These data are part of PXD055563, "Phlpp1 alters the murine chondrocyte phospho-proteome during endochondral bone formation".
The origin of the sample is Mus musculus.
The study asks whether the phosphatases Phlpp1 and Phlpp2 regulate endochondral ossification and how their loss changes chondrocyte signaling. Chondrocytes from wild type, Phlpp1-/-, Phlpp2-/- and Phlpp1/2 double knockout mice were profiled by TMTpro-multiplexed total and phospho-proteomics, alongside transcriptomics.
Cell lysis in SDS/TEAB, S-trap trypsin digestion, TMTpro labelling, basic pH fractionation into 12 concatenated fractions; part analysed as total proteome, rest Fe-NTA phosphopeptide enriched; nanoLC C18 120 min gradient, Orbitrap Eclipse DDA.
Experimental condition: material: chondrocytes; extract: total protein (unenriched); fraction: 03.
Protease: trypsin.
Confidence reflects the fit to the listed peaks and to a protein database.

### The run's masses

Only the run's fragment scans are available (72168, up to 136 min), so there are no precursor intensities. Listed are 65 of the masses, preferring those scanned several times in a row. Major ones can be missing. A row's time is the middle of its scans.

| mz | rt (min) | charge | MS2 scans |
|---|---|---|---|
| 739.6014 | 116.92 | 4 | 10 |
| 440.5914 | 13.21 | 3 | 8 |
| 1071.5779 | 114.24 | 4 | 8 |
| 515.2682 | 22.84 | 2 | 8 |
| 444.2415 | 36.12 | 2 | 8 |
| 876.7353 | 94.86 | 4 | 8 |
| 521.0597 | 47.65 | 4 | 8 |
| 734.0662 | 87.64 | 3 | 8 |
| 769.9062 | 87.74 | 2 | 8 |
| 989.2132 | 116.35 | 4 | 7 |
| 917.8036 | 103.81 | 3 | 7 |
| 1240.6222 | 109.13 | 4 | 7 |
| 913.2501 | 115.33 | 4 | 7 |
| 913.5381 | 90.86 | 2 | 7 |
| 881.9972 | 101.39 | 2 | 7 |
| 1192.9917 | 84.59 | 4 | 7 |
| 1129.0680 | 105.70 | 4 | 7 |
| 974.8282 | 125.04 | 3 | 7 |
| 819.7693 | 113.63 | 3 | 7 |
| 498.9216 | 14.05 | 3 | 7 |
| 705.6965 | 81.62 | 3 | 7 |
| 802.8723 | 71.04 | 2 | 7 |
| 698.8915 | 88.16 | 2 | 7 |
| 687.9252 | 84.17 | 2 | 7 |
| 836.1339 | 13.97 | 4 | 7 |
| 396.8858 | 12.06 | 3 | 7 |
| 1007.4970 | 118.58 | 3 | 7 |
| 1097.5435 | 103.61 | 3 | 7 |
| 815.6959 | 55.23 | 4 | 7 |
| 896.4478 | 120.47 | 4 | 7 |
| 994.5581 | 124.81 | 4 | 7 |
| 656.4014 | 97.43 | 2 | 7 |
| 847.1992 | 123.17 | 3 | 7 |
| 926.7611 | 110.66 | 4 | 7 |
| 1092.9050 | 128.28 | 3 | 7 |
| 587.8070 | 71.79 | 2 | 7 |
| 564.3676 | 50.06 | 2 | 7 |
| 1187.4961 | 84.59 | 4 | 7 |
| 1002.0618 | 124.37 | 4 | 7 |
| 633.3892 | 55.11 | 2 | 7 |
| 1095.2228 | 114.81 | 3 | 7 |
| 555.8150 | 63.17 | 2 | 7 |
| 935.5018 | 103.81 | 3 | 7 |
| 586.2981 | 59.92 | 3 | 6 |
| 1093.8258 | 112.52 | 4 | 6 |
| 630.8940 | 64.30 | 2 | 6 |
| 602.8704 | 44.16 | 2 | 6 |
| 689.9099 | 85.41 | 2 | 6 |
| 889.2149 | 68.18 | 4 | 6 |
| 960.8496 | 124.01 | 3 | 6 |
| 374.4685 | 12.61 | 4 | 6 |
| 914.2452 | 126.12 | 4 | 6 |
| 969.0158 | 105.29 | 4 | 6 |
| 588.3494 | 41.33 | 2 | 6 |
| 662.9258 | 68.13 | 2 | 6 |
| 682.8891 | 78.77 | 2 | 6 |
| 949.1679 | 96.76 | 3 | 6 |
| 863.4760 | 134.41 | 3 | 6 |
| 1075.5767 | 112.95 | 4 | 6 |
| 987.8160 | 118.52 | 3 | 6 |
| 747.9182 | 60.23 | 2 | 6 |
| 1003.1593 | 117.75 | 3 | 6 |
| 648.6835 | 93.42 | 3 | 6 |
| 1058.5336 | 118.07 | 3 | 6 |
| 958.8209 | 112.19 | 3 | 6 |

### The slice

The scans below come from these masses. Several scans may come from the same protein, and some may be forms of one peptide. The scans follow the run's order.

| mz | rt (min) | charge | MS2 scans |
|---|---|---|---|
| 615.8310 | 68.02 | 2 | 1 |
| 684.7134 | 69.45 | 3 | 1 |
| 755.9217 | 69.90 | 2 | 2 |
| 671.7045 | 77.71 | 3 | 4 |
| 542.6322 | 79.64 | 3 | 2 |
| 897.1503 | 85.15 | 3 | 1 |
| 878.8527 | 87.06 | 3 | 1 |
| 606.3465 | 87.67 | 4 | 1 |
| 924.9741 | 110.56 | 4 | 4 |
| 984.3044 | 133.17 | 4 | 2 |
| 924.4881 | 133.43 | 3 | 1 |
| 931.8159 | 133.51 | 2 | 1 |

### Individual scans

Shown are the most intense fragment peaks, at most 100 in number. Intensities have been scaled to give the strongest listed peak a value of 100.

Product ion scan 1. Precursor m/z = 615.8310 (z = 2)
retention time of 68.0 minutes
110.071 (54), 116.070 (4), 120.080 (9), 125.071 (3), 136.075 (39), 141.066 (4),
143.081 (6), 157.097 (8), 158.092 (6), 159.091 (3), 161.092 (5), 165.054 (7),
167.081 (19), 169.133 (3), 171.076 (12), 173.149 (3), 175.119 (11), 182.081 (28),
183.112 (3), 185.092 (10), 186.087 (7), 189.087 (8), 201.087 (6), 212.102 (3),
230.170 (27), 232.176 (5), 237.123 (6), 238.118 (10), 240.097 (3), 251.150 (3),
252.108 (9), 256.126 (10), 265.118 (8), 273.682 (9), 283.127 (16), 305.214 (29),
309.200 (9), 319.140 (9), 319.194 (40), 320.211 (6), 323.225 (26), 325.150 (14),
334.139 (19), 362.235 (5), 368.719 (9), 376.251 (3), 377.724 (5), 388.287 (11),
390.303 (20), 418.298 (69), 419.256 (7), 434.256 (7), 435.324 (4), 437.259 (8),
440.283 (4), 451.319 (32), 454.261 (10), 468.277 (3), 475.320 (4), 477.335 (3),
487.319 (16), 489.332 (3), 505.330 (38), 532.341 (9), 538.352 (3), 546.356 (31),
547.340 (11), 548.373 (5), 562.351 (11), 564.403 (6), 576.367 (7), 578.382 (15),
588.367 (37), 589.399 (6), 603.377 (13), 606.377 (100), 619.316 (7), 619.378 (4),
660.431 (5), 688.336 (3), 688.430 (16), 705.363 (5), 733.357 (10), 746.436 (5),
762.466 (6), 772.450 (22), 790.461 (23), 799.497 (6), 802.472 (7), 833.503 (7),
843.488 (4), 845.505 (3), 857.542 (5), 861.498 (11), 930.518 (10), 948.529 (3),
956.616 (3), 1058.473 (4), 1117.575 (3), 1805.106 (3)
Candidates, best first:
- [+304.2071]-LSTPSASTY 99%
From: BCL2/adenovirus E1B 19 kDa protein-interacting protein 3-like (Bnip3l, Q9Z2F7)
Peak assignments: b3 (606.377), b1 (418.298), imm Y (136.075), b2 (505.330), b3-H2O (588.367), whole tag (305.214), y1 (182.081), b5 (790.461), b5-H2O (772.450), a1 (390.303), b2-H2O (487.319), y2 (283.127), a3 (578.382), b6 (861.498), b7-H2O (930.518), y2-H2O (265.118), a6 (833.503), a5 (762.466), b6-H2O (843.488), b7 (948.529), a2 (477.335)

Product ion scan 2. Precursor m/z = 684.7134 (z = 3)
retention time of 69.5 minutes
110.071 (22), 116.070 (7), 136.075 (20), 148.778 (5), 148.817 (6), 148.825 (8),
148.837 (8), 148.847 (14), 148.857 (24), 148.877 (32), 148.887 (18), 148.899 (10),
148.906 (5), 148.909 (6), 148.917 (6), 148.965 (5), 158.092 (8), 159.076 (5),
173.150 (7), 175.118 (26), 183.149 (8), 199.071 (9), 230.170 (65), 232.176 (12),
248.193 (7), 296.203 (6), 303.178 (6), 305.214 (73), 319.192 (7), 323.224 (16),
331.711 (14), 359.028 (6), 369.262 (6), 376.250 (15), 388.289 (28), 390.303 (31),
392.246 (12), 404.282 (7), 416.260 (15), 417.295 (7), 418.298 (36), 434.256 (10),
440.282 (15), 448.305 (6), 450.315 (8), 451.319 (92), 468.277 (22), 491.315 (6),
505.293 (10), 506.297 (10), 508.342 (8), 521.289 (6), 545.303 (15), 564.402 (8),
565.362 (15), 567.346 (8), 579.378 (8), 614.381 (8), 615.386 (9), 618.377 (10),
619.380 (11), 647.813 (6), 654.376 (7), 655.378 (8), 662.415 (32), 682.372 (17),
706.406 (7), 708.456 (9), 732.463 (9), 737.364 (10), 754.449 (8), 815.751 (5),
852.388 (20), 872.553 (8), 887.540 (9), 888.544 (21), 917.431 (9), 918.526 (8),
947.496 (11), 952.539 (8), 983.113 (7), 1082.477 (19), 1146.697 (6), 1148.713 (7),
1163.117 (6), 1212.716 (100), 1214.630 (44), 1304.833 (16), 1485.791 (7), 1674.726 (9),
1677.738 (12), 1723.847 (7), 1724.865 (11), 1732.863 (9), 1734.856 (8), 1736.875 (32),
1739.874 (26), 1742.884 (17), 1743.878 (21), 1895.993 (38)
Candidates, best first:
- [+304.2071]-YVDTYK[+304.2071]EELQR 90%
From: Torsin-3A (Tor3a, Q9ER38)
Peak assignments: whole tag (305.214), y1 (175.118), b1 (468.277), imm Y (136.075), b3 (682.372), a1 (440.282), y4 (545.303), y3 (416.260), b2 (567.346), y1-NH3 (158.092), a3 (654.376), y9 (1485.791), y2 (303.178)

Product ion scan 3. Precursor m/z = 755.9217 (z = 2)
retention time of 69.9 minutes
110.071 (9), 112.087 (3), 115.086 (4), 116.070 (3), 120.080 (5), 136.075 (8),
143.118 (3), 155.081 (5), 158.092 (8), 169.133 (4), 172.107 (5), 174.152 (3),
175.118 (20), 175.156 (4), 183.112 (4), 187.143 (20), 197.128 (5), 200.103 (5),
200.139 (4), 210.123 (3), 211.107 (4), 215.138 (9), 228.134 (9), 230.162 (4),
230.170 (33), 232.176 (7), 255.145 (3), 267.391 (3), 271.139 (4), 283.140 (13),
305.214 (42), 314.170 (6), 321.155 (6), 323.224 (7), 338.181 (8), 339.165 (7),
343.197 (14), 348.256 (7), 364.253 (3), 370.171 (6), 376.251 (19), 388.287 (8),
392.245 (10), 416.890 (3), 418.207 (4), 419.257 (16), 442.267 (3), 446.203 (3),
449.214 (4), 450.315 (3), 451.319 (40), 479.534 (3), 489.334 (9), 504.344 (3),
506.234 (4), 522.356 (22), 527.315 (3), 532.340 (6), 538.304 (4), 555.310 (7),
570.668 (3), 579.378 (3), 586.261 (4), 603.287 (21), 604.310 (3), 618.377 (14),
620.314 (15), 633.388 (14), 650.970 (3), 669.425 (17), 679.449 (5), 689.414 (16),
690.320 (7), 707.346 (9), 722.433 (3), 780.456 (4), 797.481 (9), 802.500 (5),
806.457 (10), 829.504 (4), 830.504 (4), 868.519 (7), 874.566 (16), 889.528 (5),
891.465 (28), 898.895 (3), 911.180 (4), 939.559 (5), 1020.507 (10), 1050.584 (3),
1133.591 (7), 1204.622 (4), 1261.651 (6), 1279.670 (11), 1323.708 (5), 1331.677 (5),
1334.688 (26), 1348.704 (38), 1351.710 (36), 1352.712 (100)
Candidates, best first:
- [+304.2071]-AIEAISPGQYR isolated at M+2 90%
From: Copper-transporting ATPase 1 (Atp7a, Q64430)
Peak assignments: whole tag (305.214), y8 (891.465), y5-NH3 (603.287), y1 (175.118), b1 (376.251), b4 (689.414), y5 (620.314), b3 (618.377), internal PGQ (283.140), y9 (1020.507), y6 (707.346), b2 (489.334), imm Y (136.075), y1-NH3 (158.092), y2 (338.181), y10 (1133.591), a1 (348.256), y6-NH3 (690.320), y2-NH3 (321.155), internal SPGQ (370.171), internal IEA (314.170), b6 (889.528), b5 (802.500), y4-NH3 (506.234), y3-NH3 (449.214), imm R-NH3 (112.087), internal PGQY (446.203)

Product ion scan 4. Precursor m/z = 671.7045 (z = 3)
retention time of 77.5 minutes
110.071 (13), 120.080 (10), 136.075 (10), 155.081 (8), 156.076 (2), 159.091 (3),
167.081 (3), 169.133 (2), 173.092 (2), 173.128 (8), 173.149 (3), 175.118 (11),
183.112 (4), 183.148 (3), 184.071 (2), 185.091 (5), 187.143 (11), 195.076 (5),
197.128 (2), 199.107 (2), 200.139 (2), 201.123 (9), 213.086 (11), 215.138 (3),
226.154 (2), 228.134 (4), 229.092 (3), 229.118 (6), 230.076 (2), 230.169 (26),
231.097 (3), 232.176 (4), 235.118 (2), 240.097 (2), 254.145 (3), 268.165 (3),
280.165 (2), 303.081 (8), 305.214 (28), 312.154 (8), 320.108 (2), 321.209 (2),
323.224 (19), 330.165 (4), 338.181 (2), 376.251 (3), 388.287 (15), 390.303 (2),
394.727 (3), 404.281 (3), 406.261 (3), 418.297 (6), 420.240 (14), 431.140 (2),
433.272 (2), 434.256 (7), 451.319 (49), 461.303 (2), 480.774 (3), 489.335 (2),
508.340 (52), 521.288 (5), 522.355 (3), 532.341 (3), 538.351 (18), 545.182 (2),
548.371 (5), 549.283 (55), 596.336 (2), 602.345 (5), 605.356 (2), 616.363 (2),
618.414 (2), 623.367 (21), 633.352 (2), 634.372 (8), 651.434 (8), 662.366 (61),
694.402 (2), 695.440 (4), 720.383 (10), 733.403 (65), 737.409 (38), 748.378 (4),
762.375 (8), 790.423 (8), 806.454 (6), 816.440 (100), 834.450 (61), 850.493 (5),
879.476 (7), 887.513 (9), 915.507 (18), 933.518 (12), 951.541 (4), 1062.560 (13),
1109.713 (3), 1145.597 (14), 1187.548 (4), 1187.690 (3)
Candidates, best first:
- [+304.2071]-DEIATVETINN[+0.9840]GK[+304.2071] 99%
From: 4-trimethylaminobutyraldehyde dehydrogenase (Aldh9a1, Q9JLJ2)
Peak assignments: b5-H2O (816.440), b4 (733.403), b3 (662.366), b5 (834.450), b2 (549.283), y2 (508.340), y1 (451.319), y4 (737.409), whole tag (305.214), y3 (623.367), b6-H2O (915.507), b8-H2O (1145.597), b1 (420.240), b7 (1062.560), b6 (933.518), internal TI-CO (187.143), internal ET-H2O (213.086), y4-NH3 (720.383), internal TV (201.123), internal AT-H2O (155.081), internal TV-CO (173.128), a3 (634.372), internal TVE-H2O (312.154), a5 (806.454), internal VE (229.118), y5 (850.493), a2 (521.288), internal IN (228.134), internal TVE (330.165), y6 (951.541), internal TV-H2O (183.112), internal ET (231.097), internal TI (215.138), internal AT (173.092), y3-H2O (605.356), internal TI-H2O (197.128), internal NN[+0.9840] (230.076), internal IN-CO (200.139)

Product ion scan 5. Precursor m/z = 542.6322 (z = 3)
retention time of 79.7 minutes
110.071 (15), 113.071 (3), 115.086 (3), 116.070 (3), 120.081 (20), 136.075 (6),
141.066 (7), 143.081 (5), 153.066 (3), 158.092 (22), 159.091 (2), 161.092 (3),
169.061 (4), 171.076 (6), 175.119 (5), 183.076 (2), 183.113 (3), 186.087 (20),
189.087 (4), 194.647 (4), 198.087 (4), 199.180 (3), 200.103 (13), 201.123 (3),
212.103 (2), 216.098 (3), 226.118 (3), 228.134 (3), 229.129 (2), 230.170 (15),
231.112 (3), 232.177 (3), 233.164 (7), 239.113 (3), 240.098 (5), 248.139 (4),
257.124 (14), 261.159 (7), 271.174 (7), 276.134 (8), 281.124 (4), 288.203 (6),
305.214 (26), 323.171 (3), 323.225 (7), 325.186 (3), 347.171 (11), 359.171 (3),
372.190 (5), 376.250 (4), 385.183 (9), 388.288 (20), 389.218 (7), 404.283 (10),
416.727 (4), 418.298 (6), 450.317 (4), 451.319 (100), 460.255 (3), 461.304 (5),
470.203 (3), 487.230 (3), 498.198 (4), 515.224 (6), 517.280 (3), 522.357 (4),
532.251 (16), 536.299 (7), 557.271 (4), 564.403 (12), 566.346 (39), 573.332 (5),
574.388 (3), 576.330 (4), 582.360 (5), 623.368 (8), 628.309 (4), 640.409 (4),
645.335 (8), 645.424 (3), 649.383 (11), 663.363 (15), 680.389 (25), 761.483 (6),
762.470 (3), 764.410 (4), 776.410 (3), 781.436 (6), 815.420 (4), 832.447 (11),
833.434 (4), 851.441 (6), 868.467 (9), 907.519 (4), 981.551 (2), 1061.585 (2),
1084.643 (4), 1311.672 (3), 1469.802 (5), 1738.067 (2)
Candidates, best first:
- NAAQFLLSTNDK[+304.2071] 99%
From: Serine/threonine-protein phosphatase 2A 55 kDa regulatory subunit B alpha isoform (Ppp2r2a, Q6P1F6)
Peak assignments: y1 (451.319), y2 (566.346), whole tag (305.214), y3 (680.389), a2 (158.092), b2 (186.087), imm F (120.081), b5 (532.251), y3-NH3 (663.363), b3 (257.124), internal AQ (200.103), internal AQF (347.171), b4 (385.183), y5 (868.467), internal QF (276.134), b6 (645.335), internal FL-CO (233.164), internal FL (261.159), internal QFL (389.218), y5-NH3 (851.441), b5-NH3 (515.224), internal ST-H2O (171.076), y4 (781.436), b3-NH3 (240.098), internal AA (143.081), y4-NH3 (764.410), b6-NH3 (628.309), internal QF-CO (248.139), internal TN-H2O (198.087), internal ST (189.087), b2-NH3 (169.061), internal ST-CO (161.092), internal LS (201.123), internal AQFL (460.255), internal TN (216.098), internal AA-CO (115.086), b3-H2O (239.113), internal LS-H2O (183.113), y6 (981.551), a3 (229.129)

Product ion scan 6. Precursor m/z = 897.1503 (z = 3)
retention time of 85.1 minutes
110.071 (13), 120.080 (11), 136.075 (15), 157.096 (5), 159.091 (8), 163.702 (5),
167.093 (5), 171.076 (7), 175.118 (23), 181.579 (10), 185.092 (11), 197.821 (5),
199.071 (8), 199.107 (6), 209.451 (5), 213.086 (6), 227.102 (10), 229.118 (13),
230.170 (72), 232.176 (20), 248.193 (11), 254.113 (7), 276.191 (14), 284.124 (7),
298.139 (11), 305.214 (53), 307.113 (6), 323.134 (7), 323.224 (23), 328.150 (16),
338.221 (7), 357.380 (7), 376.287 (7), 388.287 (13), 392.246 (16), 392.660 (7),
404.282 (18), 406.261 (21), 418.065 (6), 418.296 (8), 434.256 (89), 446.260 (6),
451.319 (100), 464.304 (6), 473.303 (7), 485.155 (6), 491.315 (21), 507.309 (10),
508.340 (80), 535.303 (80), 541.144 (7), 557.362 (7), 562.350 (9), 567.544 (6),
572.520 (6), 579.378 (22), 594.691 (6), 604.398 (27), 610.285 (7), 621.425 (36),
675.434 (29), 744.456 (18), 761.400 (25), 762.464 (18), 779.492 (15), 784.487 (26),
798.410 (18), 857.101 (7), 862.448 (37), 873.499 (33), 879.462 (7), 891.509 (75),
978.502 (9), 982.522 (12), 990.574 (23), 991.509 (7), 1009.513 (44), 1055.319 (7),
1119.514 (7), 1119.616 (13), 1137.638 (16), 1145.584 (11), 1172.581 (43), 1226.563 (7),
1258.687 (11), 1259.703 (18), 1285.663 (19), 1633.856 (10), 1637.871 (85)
Candidates, best first:
- [+304.2071]-VSIASEVESTASSPSSSSLQK[+304.2071] 99%
From: Copper-transporting ATPase 1 (Atp7a, Q64430)
Peak assignments: y1 (451.319), b6 (891.509), whole tag (305.214), b6-H2O (873.499), b4 (675.434), b3 (604.398), b7 (990.574), y2 (579.378), b2 (491.315), b1 (404.282), b5-H2O (744.456), b5 (762.464), y8 (1137.638), y4 (779.492), b8 (1119.616), y2-NH3 (562.350), b2-H2O (473.303), a1 (376.287), y3-NH3^2 (338.221)
Apparently also in the isolation window: [+304.2071]-ETPETFYIGK[+304.2071], 2+, precursor 897.00. Ions: y2 (508.340), b2 (535.303), y3 (621.425), b4 (761.400), y4 (784.487), b5 (862.448), b6 (1009.513), b7 (1172.581), b8 (1285.663)

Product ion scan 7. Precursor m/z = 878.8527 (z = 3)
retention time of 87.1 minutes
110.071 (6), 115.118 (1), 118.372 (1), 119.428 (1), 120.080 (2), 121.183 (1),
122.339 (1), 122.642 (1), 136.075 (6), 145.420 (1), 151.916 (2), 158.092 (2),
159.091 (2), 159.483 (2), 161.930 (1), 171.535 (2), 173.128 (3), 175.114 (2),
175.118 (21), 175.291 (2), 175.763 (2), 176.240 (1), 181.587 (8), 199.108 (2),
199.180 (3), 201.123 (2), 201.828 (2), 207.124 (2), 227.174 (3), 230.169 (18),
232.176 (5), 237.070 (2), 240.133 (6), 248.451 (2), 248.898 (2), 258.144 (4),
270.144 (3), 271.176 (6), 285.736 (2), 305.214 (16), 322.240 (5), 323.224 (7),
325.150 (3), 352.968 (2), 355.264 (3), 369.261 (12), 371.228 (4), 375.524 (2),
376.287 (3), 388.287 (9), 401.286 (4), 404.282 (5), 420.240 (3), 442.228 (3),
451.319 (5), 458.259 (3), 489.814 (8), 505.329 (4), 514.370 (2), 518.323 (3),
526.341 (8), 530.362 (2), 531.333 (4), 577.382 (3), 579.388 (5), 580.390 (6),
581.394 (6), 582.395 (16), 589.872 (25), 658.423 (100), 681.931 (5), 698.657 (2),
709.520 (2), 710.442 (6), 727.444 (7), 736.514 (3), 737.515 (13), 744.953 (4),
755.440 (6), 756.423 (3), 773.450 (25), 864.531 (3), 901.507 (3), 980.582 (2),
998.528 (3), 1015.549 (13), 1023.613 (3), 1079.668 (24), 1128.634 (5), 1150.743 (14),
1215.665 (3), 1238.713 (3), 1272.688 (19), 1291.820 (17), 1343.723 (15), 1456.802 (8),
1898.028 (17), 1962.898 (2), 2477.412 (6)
Candidates, best first:
- [+304.2071]-K[+304.2071]PGSTVIAGSINQN[+0.9840]GSLLIR 99%
From: Copper-transporting ATPase 1 (Atp7a, Q64430)
Peak assignments: y6 (658.423), b6^2 (589.872), y7 (773.450), b5 (1079.668), y1 (175.118), y12 (1272.688), y19 (1898.028), b7 (1291.820), whole tag (305.214), y13 (1343.723), b1 (737.515), y9 (1015.549), b1^2 (369.261), b4^2 (489.814), y14 (1456.802), b9^2 (710.442), internal GSI-H2O (240.133), y7-H2O (755.440), y2-NH3 (271.176), y10 (1128.634), b8^2 (681.931), internal GSLL (371.228), b10-H2O^2 (744.953), internal GSI (258.144), y3 (401.286), b5-H2O^2 (531.333), y8 (901.507), internal LL (227.174), y11 (1215.665), y7-NH3 (756.423), internal LL-CO (199.180), internal TV-CO (173.128), internal PGSTV (442.228), y9-NH3 (998.528), y4 (514.370), a1 (709.520), internal TV (201.123), y1-NH3 (158.092)

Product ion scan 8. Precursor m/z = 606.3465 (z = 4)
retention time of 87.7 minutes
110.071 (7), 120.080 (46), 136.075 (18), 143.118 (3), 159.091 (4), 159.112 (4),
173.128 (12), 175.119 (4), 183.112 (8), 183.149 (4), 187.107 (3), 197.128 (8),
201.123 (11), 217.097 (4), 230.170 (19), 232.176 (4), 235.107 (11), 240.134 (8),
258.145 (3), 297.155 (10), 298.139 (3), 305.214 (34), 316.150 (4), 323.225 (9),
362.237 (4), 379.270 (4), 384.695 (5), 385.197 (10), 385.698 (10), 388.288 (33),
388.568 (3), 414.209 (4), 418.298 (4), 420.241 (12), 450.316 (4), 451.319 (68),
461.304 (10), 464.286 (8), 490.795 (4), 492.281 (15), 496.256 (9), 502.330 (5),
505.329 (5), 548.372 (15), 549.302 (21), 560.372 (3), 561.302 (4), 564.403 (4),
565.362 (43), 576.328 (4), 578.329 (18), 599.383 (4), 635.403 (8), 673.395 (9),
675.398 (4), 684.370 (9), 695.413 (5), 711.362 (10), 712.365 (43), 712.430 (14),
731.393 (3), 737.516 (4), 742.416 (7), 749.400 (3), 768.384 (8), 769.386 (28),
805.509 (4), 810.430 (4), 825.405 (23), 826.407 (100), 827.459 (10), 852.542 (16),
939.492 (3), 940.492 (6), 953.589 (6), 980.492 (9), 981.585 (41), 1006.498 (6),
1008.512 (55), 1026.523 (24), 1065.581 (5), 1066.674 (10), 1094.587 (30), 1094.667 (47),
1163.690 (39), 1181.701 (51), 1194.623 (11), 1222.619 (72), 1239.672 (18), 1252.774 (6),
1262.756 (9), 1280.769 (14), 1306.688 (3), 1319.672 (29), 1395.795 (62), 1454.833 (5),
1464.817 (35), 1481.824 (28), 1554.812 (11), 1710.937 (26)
Candidates, best first:
- [+304.2071]-K[+304.2071]DEISVDSLDFNK[+304.2071] 99%
From: Serine/threonine-protein phosphatase 2A 55 kDa regulatory subunit B alpha isoform (Ppp2r2a, Q6P1F6) (or a close relative)
Peak assignments: y1 (451.319), b7 (1395.795), b5 (1181.701), b4 (1094.667), imm F (120.080), y2 (565.362), b3 (981.585), b5-H2O (1163.690), b8-H2O (1464.817), whole tag (305.214), b10 (1710.937), b2 (852.542), y3 (712.430), b6 (1280.769), y4 (827.459), a4 (1066.674), b6-H2O (1262.756), a6 (1252.774), a3 (953.589), b1 (737.516), internal DSL (316.150), y4-NH3 (810.430), internal DSL-H2O (298.139)

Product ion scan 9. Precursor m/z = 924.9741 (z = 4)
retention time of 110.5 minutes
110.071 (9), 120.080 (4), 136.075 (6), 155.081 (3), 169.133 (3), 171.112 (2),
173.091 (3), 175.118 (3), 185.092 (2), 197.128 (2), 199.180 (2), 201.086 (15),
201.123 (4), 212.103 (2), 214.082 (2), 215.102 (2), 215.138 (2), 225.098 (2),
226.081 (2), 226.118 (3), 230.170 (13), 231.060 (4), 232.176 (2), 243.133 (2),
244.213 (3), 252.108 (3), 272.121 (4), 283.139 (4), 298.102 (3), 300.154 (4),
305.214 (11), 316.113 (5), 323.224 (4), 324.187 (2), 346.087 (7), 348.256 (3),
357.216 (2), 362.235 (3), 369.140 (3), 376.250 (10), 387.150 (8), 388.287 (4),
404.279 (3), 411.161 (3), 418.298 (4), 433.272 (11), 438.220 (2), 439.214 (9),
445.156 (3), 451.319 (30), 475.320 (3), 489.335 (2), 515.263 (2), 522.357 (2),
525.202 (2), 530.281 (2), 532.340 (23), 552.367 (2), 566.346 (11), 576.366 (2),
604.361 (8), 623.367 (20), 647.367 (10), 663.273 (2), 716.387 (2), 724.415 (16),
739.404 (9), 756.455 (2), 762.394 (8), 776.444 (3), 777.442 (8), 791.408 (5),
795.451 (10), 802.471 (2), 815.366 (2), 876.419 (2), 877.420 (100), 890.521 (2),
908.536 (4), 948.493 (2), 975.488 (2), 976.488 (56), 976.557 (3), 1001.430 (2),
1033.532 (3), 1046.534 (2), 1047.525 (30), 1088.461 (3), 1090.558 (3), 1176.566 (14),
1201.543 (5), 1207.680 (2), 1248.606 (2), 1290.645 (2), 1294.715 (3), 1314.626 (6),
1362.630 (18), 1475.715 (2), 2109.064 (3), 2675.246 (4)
Candidates, best first:
- [+304.2071]-GAVDDDVAEADIISTVEFNHSGELLATGDK[+304.2071] 99%
From: Serine/threonine-protein phosphatase 2A 55 kDa regulatory subunit B alpha isoform (Ppp2r2a, Q6P1F6)
Peak assignments: b6 (877.420), b7 (976.488), y1 (451.319), b8 (1047.525), b3 (532.340), y3 (623.367), b11 (1362.630), y4 (724.415), internal AE (201.086), b9 (1176.566), b2 (433.272), y2 (566.346), whole tag (305.214), y5 (795.451), b4 (647.367), imm H (110.071), b5 (762.394), internal AEAD (387.150), y5-H2O (777.442), internal DDD (346.087), internal EAD (316.113), imm F (120.080), internal VAE (300.154), internal DD (231.060), internal IS (201.123), y6 (908.536), y10 (1294.715), internal EAD-H2O (298.102), internal AT-H2O (155.081), internal VDDD (445.156), y17 (2109.064), internal AT (173.091), internal NH (252.108), internal HSGE (411.161), b1 (362.235), y6-H2O (890.521), y9 (1207.680), a7 (948.493), b12 (1475.715), y17-NH3^2 (1046.534), internal AV (171.112), internal VD (215.102), y11^2 (716.387), internal HS (225.098), internal EL (243.133), internal EL-CO (215.138)

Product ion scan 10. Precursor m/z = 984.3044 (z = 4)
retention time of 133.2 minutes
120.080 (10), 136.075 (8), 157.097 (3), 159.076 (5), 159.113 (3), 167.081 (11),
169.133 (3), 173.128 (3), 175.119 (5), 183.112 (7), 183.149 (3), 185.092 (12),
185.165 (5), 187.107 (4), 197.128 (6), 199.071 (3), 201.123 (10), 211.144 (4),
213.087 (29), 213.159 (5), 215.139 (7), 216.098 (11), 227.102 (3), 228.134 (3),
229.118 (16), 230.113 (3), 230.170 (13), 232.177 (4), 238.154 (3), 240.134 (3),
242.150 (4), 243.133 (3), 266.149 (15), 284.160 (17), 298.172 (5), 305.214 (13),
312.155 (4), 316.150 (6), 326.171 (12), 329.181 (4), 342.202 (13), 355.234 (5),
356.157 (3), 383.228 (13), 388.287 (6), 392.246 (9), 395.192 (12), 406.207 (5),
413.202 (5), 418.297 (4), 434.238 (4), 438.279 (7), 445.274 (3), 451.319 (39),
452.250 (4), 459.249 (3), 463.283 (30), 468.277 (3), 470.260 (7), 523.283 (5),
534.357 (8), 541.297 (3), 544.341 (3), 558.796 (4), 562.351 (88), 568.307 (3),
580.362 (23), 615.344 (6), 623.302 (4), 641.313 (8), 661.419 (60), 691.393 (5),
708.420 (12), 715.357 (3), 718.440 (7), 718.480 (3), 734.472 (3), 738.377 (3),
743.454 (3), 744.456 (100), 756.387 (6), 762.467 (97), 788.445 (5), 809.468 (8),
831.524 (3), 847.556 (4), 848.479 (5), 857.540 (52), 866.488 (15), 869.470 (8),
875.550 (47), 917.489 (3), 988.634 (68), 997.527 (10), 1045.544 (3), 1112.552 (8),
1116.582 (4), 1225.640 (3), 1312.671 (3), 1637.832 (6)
Candidates, best first:
- [+304.2071]-SAVVTIIPSVVSASQIVELVPDLSLDMGTQEK[+304.2071] 99%
From: Copper-transporting ATPase 1 (Atp7a, Q64430)
Peak assignments: b5-H2O (744.456), b5 (762.467), b3 (562.351), b7 (988.634), b4 (661.419), b6-H2O (857.540), b6 (875.550), y1 (451.319), b2 (463.283), internal PD (213.087), y2 (580.362), internal PSV (284.160), internal VE (229.118), internal PSV-H2O (266.149), y5 (866.488), whole tag (305.214), internal IVE (342.202), internal PSVV (383.228), internal PDL (326.171), y3 (708.420), internal PS (185.092), internal PS-H2O (167.081), internal SQ (216.098), y6 (997.527), internal VT (201.123), b1 (392.246), internal PDLSLD (641.313), a3 (534.357), y4 (809.468), y7 (1112.552), internal TI (215.139), internal QIVE (470.260), internal VT-H2O (183.112), y12 (1637.832), internal VP (197.128), internal DLS (316.150), y5-H2O (848.479), internal PDLS (413.202), internal SA (159.076), internal IV (213.159), y3-NH3 (691.393), internal IV-CO (185.165), a6 (847.556), internal VPD (312.155), internal SQI (329.181), internal IP (211.144), internal SV (187.107), internal QI (242.150), internal EL (243.133), b3-H2O (544.341), a5 (734.472), y9 (1312.671), y8 (1225.640), b2-H2O (445.274), internal PSVVSA (541.297), internal IP-CO (183.149), internal TQ (230.113), internal VT-CO (173.128), internal SV-CO (159.113), internal VP-CO (169.133), internal PS-CO (157.097)

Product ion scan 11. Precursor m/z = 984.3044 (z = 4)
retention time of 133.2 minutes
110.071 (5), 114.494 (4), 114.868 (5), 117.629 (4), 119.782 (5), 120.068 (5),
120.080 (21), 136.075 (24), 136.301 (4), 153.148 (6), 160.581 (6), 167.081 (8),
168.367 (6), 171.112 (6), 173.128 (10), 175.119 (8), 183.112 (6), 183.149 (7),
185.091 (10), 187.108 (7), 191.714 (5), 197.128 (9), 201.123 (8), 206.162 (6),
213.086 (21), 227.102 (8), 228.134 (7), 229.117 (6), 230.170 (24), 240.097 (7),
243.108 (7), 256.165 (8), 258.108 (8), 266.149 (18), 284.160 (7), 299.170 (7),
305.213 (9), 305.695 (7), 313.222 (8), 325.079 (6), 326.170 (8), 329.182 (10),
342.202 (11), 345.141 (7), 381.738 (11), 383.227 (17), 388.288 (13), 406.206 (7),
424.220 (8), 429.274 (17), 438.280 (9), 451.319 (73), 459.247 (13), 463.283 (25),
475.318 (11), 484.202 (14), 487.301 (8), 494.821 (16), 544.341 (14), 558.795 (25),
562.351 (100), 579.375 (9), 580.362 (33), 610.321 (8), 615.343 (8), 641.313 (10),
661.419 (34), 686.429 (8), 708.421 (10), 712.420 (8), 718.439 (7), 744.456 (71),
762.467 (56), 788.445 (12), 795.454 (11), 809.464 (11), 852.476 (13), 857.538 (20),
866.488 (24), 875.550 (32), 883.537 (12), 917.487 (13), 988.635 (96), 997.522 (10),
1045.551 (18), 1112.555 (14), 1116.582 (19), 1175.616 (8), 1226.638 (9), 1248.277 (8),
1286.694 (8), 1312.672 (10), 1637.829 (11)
Same precursor as scan 10 and at about the same time. Shared peaks include that scan's y2, y3, y4, y5, y6, y7, y9 and y12.
Candidates, best first:
- [+304.2071]-SAVVTIIPSVVSASQIVELVPDLSLDMGTQEK[+304.2071] 90%
From: Copper-transporting ATPase 1 (Atp7a, Q64430)
Peak assignments: b3 (562.351), b7 (988.635), y1 (451.319), b5-H2O (744.456), b5 (762.467), b4 (661.419), y2 (580.362), b6 (875.550), b2 (463.283), y5 (866.488), internal PD (213.086), b6-H2O (857.538), internal PSV-H2O (266.149), internal PSVV (383.227), b3-H2O (544.341), y7 (1112.555), y12 (1637.829), y4 (809.464), internal IVE (342.202), y6 (997.522), internal PS (185.091), y9 (1312.672), y3 (708.421), internal SQI (329.182), internal PDLSLD (641.313), internal VT-CO (173.128), internal VP (197.128), whole tag (305.213), internal VT (201.123), internal PDL (326.170), internal PS-H2O (167.081), internal QE (258.108), internal SV (187.108), internal QE-H2O (240.097), internal PSV (284.160), internal VE (229.117), internal VT-H2O (183.112), internal AV (171.112)

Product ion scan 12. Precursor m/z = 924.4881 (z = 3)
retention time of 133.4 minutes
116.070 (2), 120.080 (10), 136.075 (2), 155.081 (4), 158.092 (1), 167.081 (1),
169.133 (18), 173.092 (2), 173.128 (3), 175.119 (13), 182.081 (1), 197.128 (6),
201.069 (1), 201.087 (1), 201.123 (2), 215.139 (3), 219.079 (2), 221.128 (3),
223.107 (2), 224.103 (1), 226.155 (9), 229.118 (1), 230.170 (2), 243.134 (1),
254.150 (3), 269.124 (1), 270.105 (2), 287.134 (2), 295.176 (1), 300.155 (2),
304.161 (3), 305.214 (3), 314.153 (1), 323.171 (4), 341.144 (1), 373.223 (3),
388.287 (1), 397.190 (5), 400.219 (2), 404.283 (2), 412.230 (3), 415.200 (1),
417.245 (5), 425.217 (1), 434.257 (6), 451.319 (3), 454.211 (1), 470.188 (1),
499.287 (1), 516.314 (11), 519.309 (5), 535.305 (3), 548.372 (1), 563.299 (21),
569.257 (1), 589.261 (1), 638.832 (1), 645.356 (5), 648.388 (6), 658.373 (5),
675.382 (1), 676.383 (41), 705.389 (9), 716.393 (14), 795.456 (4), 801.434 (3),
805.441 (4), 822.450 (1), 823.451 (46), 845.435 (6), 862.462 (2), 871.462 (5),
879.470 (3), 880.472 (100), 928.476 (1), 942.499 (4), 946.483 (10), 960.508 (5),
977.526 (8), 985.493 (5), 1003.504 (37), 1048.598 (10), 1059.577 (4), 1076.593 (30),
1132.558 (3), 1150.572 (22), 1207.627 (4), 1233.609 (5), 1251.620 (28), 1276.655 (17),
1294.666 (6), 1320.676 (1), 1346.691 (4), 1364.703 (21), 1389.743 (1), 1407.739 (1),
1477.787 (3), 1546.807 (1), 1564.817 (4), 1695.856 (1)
Candidates, best first:
- [+304.2071]-EEIFGPVMSILTFGTEAEVLER 99%
From: 4-trimethylaminobutyraldehyde dehydrogenase (Aldh9a1, Q9JLJ2)
Peak assignments: b5 (880.472), b4 (823.451), b3 (676.383), y9 (1003.504), b7 (1076.593), y11 (1251.620), y10 (1150.572), y12 (1364.703), b2 (563.299), internal PV-CO (169.133), b9-H2O (1276.655), y6 (716.393), y1 (175.119), y4 (516.314), a7 (1048.598), imm F (120.080), y8 (946.483), b6 (977.526), a3 (648.388), y7 (845.435), b9 (1294.666), b1 (434.257), internal PV (197.128), y3 (417.245), b3-H2O (658.373), y9-H2O (985.493), y11-H2O (1233.609), y5 (645.356), internal GP (155.081), y12-H2O (1346.691), b8 (1207.627), y14 (1564.817), a4 (795.456), b4-H2O (805.441), y2 (304.161), internal GPV (254.150), internal SI-CO (173.128), y13 (1477.787), internal LT (215.139), y10-H2O (1132.558), whole tag (305.214), a2 (535.305), b5-H2O (862.462), y2-NH3 (287.134), internal SI (201.123), internal MS (219.079), internal EA-CO (173.092), internal AEV (300.155), y3-NH3 (400.219), internal MS-H2O (201.069), y4-NH3 (499.287), b10-H2O (1389.743), y8-H2O (928.476), internal PVMS (415.200), internal EA (201.087), y14-H2O (1546.807), y1-NH3 (158.092), b10 (1407.739), internal EV (229.118), y15 (1695.856), internal EI (243.134)

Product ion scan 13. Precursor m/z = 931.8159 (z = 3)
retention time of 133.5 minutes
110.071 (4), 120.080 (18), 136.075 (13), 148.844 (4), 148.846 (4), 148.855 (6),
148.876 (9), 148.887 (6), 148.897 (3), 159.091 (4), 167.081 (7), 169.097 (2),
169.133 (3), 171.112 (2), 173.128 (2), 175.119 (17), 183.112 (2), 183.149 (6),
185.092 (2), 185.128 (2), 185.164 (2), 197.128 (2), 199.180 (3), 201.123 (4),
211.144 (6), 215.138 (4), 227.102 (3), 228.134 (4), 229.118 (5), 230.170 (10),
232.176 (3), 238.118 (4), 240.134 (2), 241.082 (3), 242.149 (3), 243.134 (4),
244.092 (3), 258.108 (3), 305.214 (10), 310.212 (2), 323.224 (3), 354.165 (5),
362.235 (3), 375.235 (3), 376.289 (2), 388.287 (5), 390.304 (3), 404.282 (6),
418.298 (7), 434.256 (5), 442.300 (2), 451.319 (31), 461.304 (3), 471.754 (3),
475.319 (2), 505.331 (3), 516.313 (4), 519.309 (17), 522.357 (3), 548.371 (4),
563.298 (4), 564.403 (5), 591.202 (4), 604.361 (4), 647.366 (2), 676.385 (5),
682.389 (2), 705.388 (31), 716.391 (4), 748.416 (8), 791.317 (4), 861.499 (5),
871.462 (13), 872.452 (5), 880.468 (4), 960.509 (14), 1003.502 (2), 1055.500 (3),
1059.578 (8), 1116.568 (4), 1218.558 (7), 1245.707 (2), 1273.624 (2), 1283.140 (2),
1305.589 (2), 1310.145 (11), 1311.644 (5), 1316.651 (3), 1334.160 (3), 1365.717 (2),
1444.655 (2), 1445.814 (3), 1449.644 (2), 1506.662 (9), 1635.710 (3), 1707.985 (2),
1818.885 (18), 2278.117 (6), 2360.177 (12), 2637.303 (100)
Candidates, best first: no peptide assigned

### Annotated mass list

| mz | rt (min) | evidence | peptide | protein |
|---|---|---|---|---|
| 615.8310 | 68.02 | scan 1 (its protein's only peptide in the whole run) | [+304.2071]-LSTPSASTY | Bnip3l (rests on one peptide) |
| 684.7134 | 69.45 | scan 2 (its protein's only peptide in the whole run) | [+304.2071]-YVDTYK[+304.2071]EELQR | Tor3a (rests on one peptide) |
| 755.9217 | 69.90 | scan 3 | [+304.2071]-AIEAISPGQYR isolated at M+2 | Atp7a |
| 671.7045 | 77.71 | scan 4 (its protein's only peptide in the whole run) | [+304.2071]-DEIATVETINN[+0.9840]GK[+304.2071] | Aldh9a1 (rests on one peptide) |
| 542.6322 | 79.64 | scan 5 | NAAQFLLSTNDK[+304.2071] | Ppp2r2a |
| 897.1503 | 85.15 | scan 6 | [+304.2071]-VSIASEVESTASSPSSSSLQK[+304.2071] | Atp7a |
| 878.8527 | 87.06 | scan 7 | [+304.2071]-K[+304.2071]PGSTVIAGSINQN[+0.9840]GSLLIR | Atp7a |
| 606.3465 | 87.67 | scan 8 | [+304.2071]-K[+304.2071]DEISVDSLDFNK[+304.2071] | Ppp2r2a (or a close relative) |
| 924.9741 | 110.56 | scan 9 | [+304.2071]-GAVDDDVAEADIISTVEFNHSGELLATGDK[+304.2071] | Ppp2r2a |
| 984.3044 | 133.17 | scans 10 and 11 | [+304.2071]-SAVVTIIPSVVSASQIVELVPDLSLDMGTQEK[+304.2071] | Atp7a |
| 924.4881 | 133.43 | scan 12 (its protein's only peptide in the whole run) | [+304.2071]-EEIFGPVMSILTFGTEAEVLER | Aldh9a1 (rests on one peptide) |
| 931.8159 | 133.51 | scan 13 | no label | - |

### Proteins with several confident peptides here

- Scans 3, 6, 7, 10 and 11: 4 peptides of Copper-transporting ATPase 1 (Atp7a, Q64430). These scans cover residues 124-155, 334-365 and 875-894 of its 1491 residues.
- Scans 4 and 12: 2 peptides of 4-trimethylaminobutyraldehyde dehydrogenase (Aldh9a1, Q9JLJ2). These scans cover residues 89-101 and 390-411 of its 494 residues.
- Scans 5, 8 and 9: 3 peptides of Serine/threonine-protein phosphatase 2A 55 kDa regulatory subunit B alpha isoform (Ppp2r2a, Q6P1F6). These scans cover residues 19-48, 106-117 and 405-417 of its 447 residues. 1 of the peptides could also come from a close relative.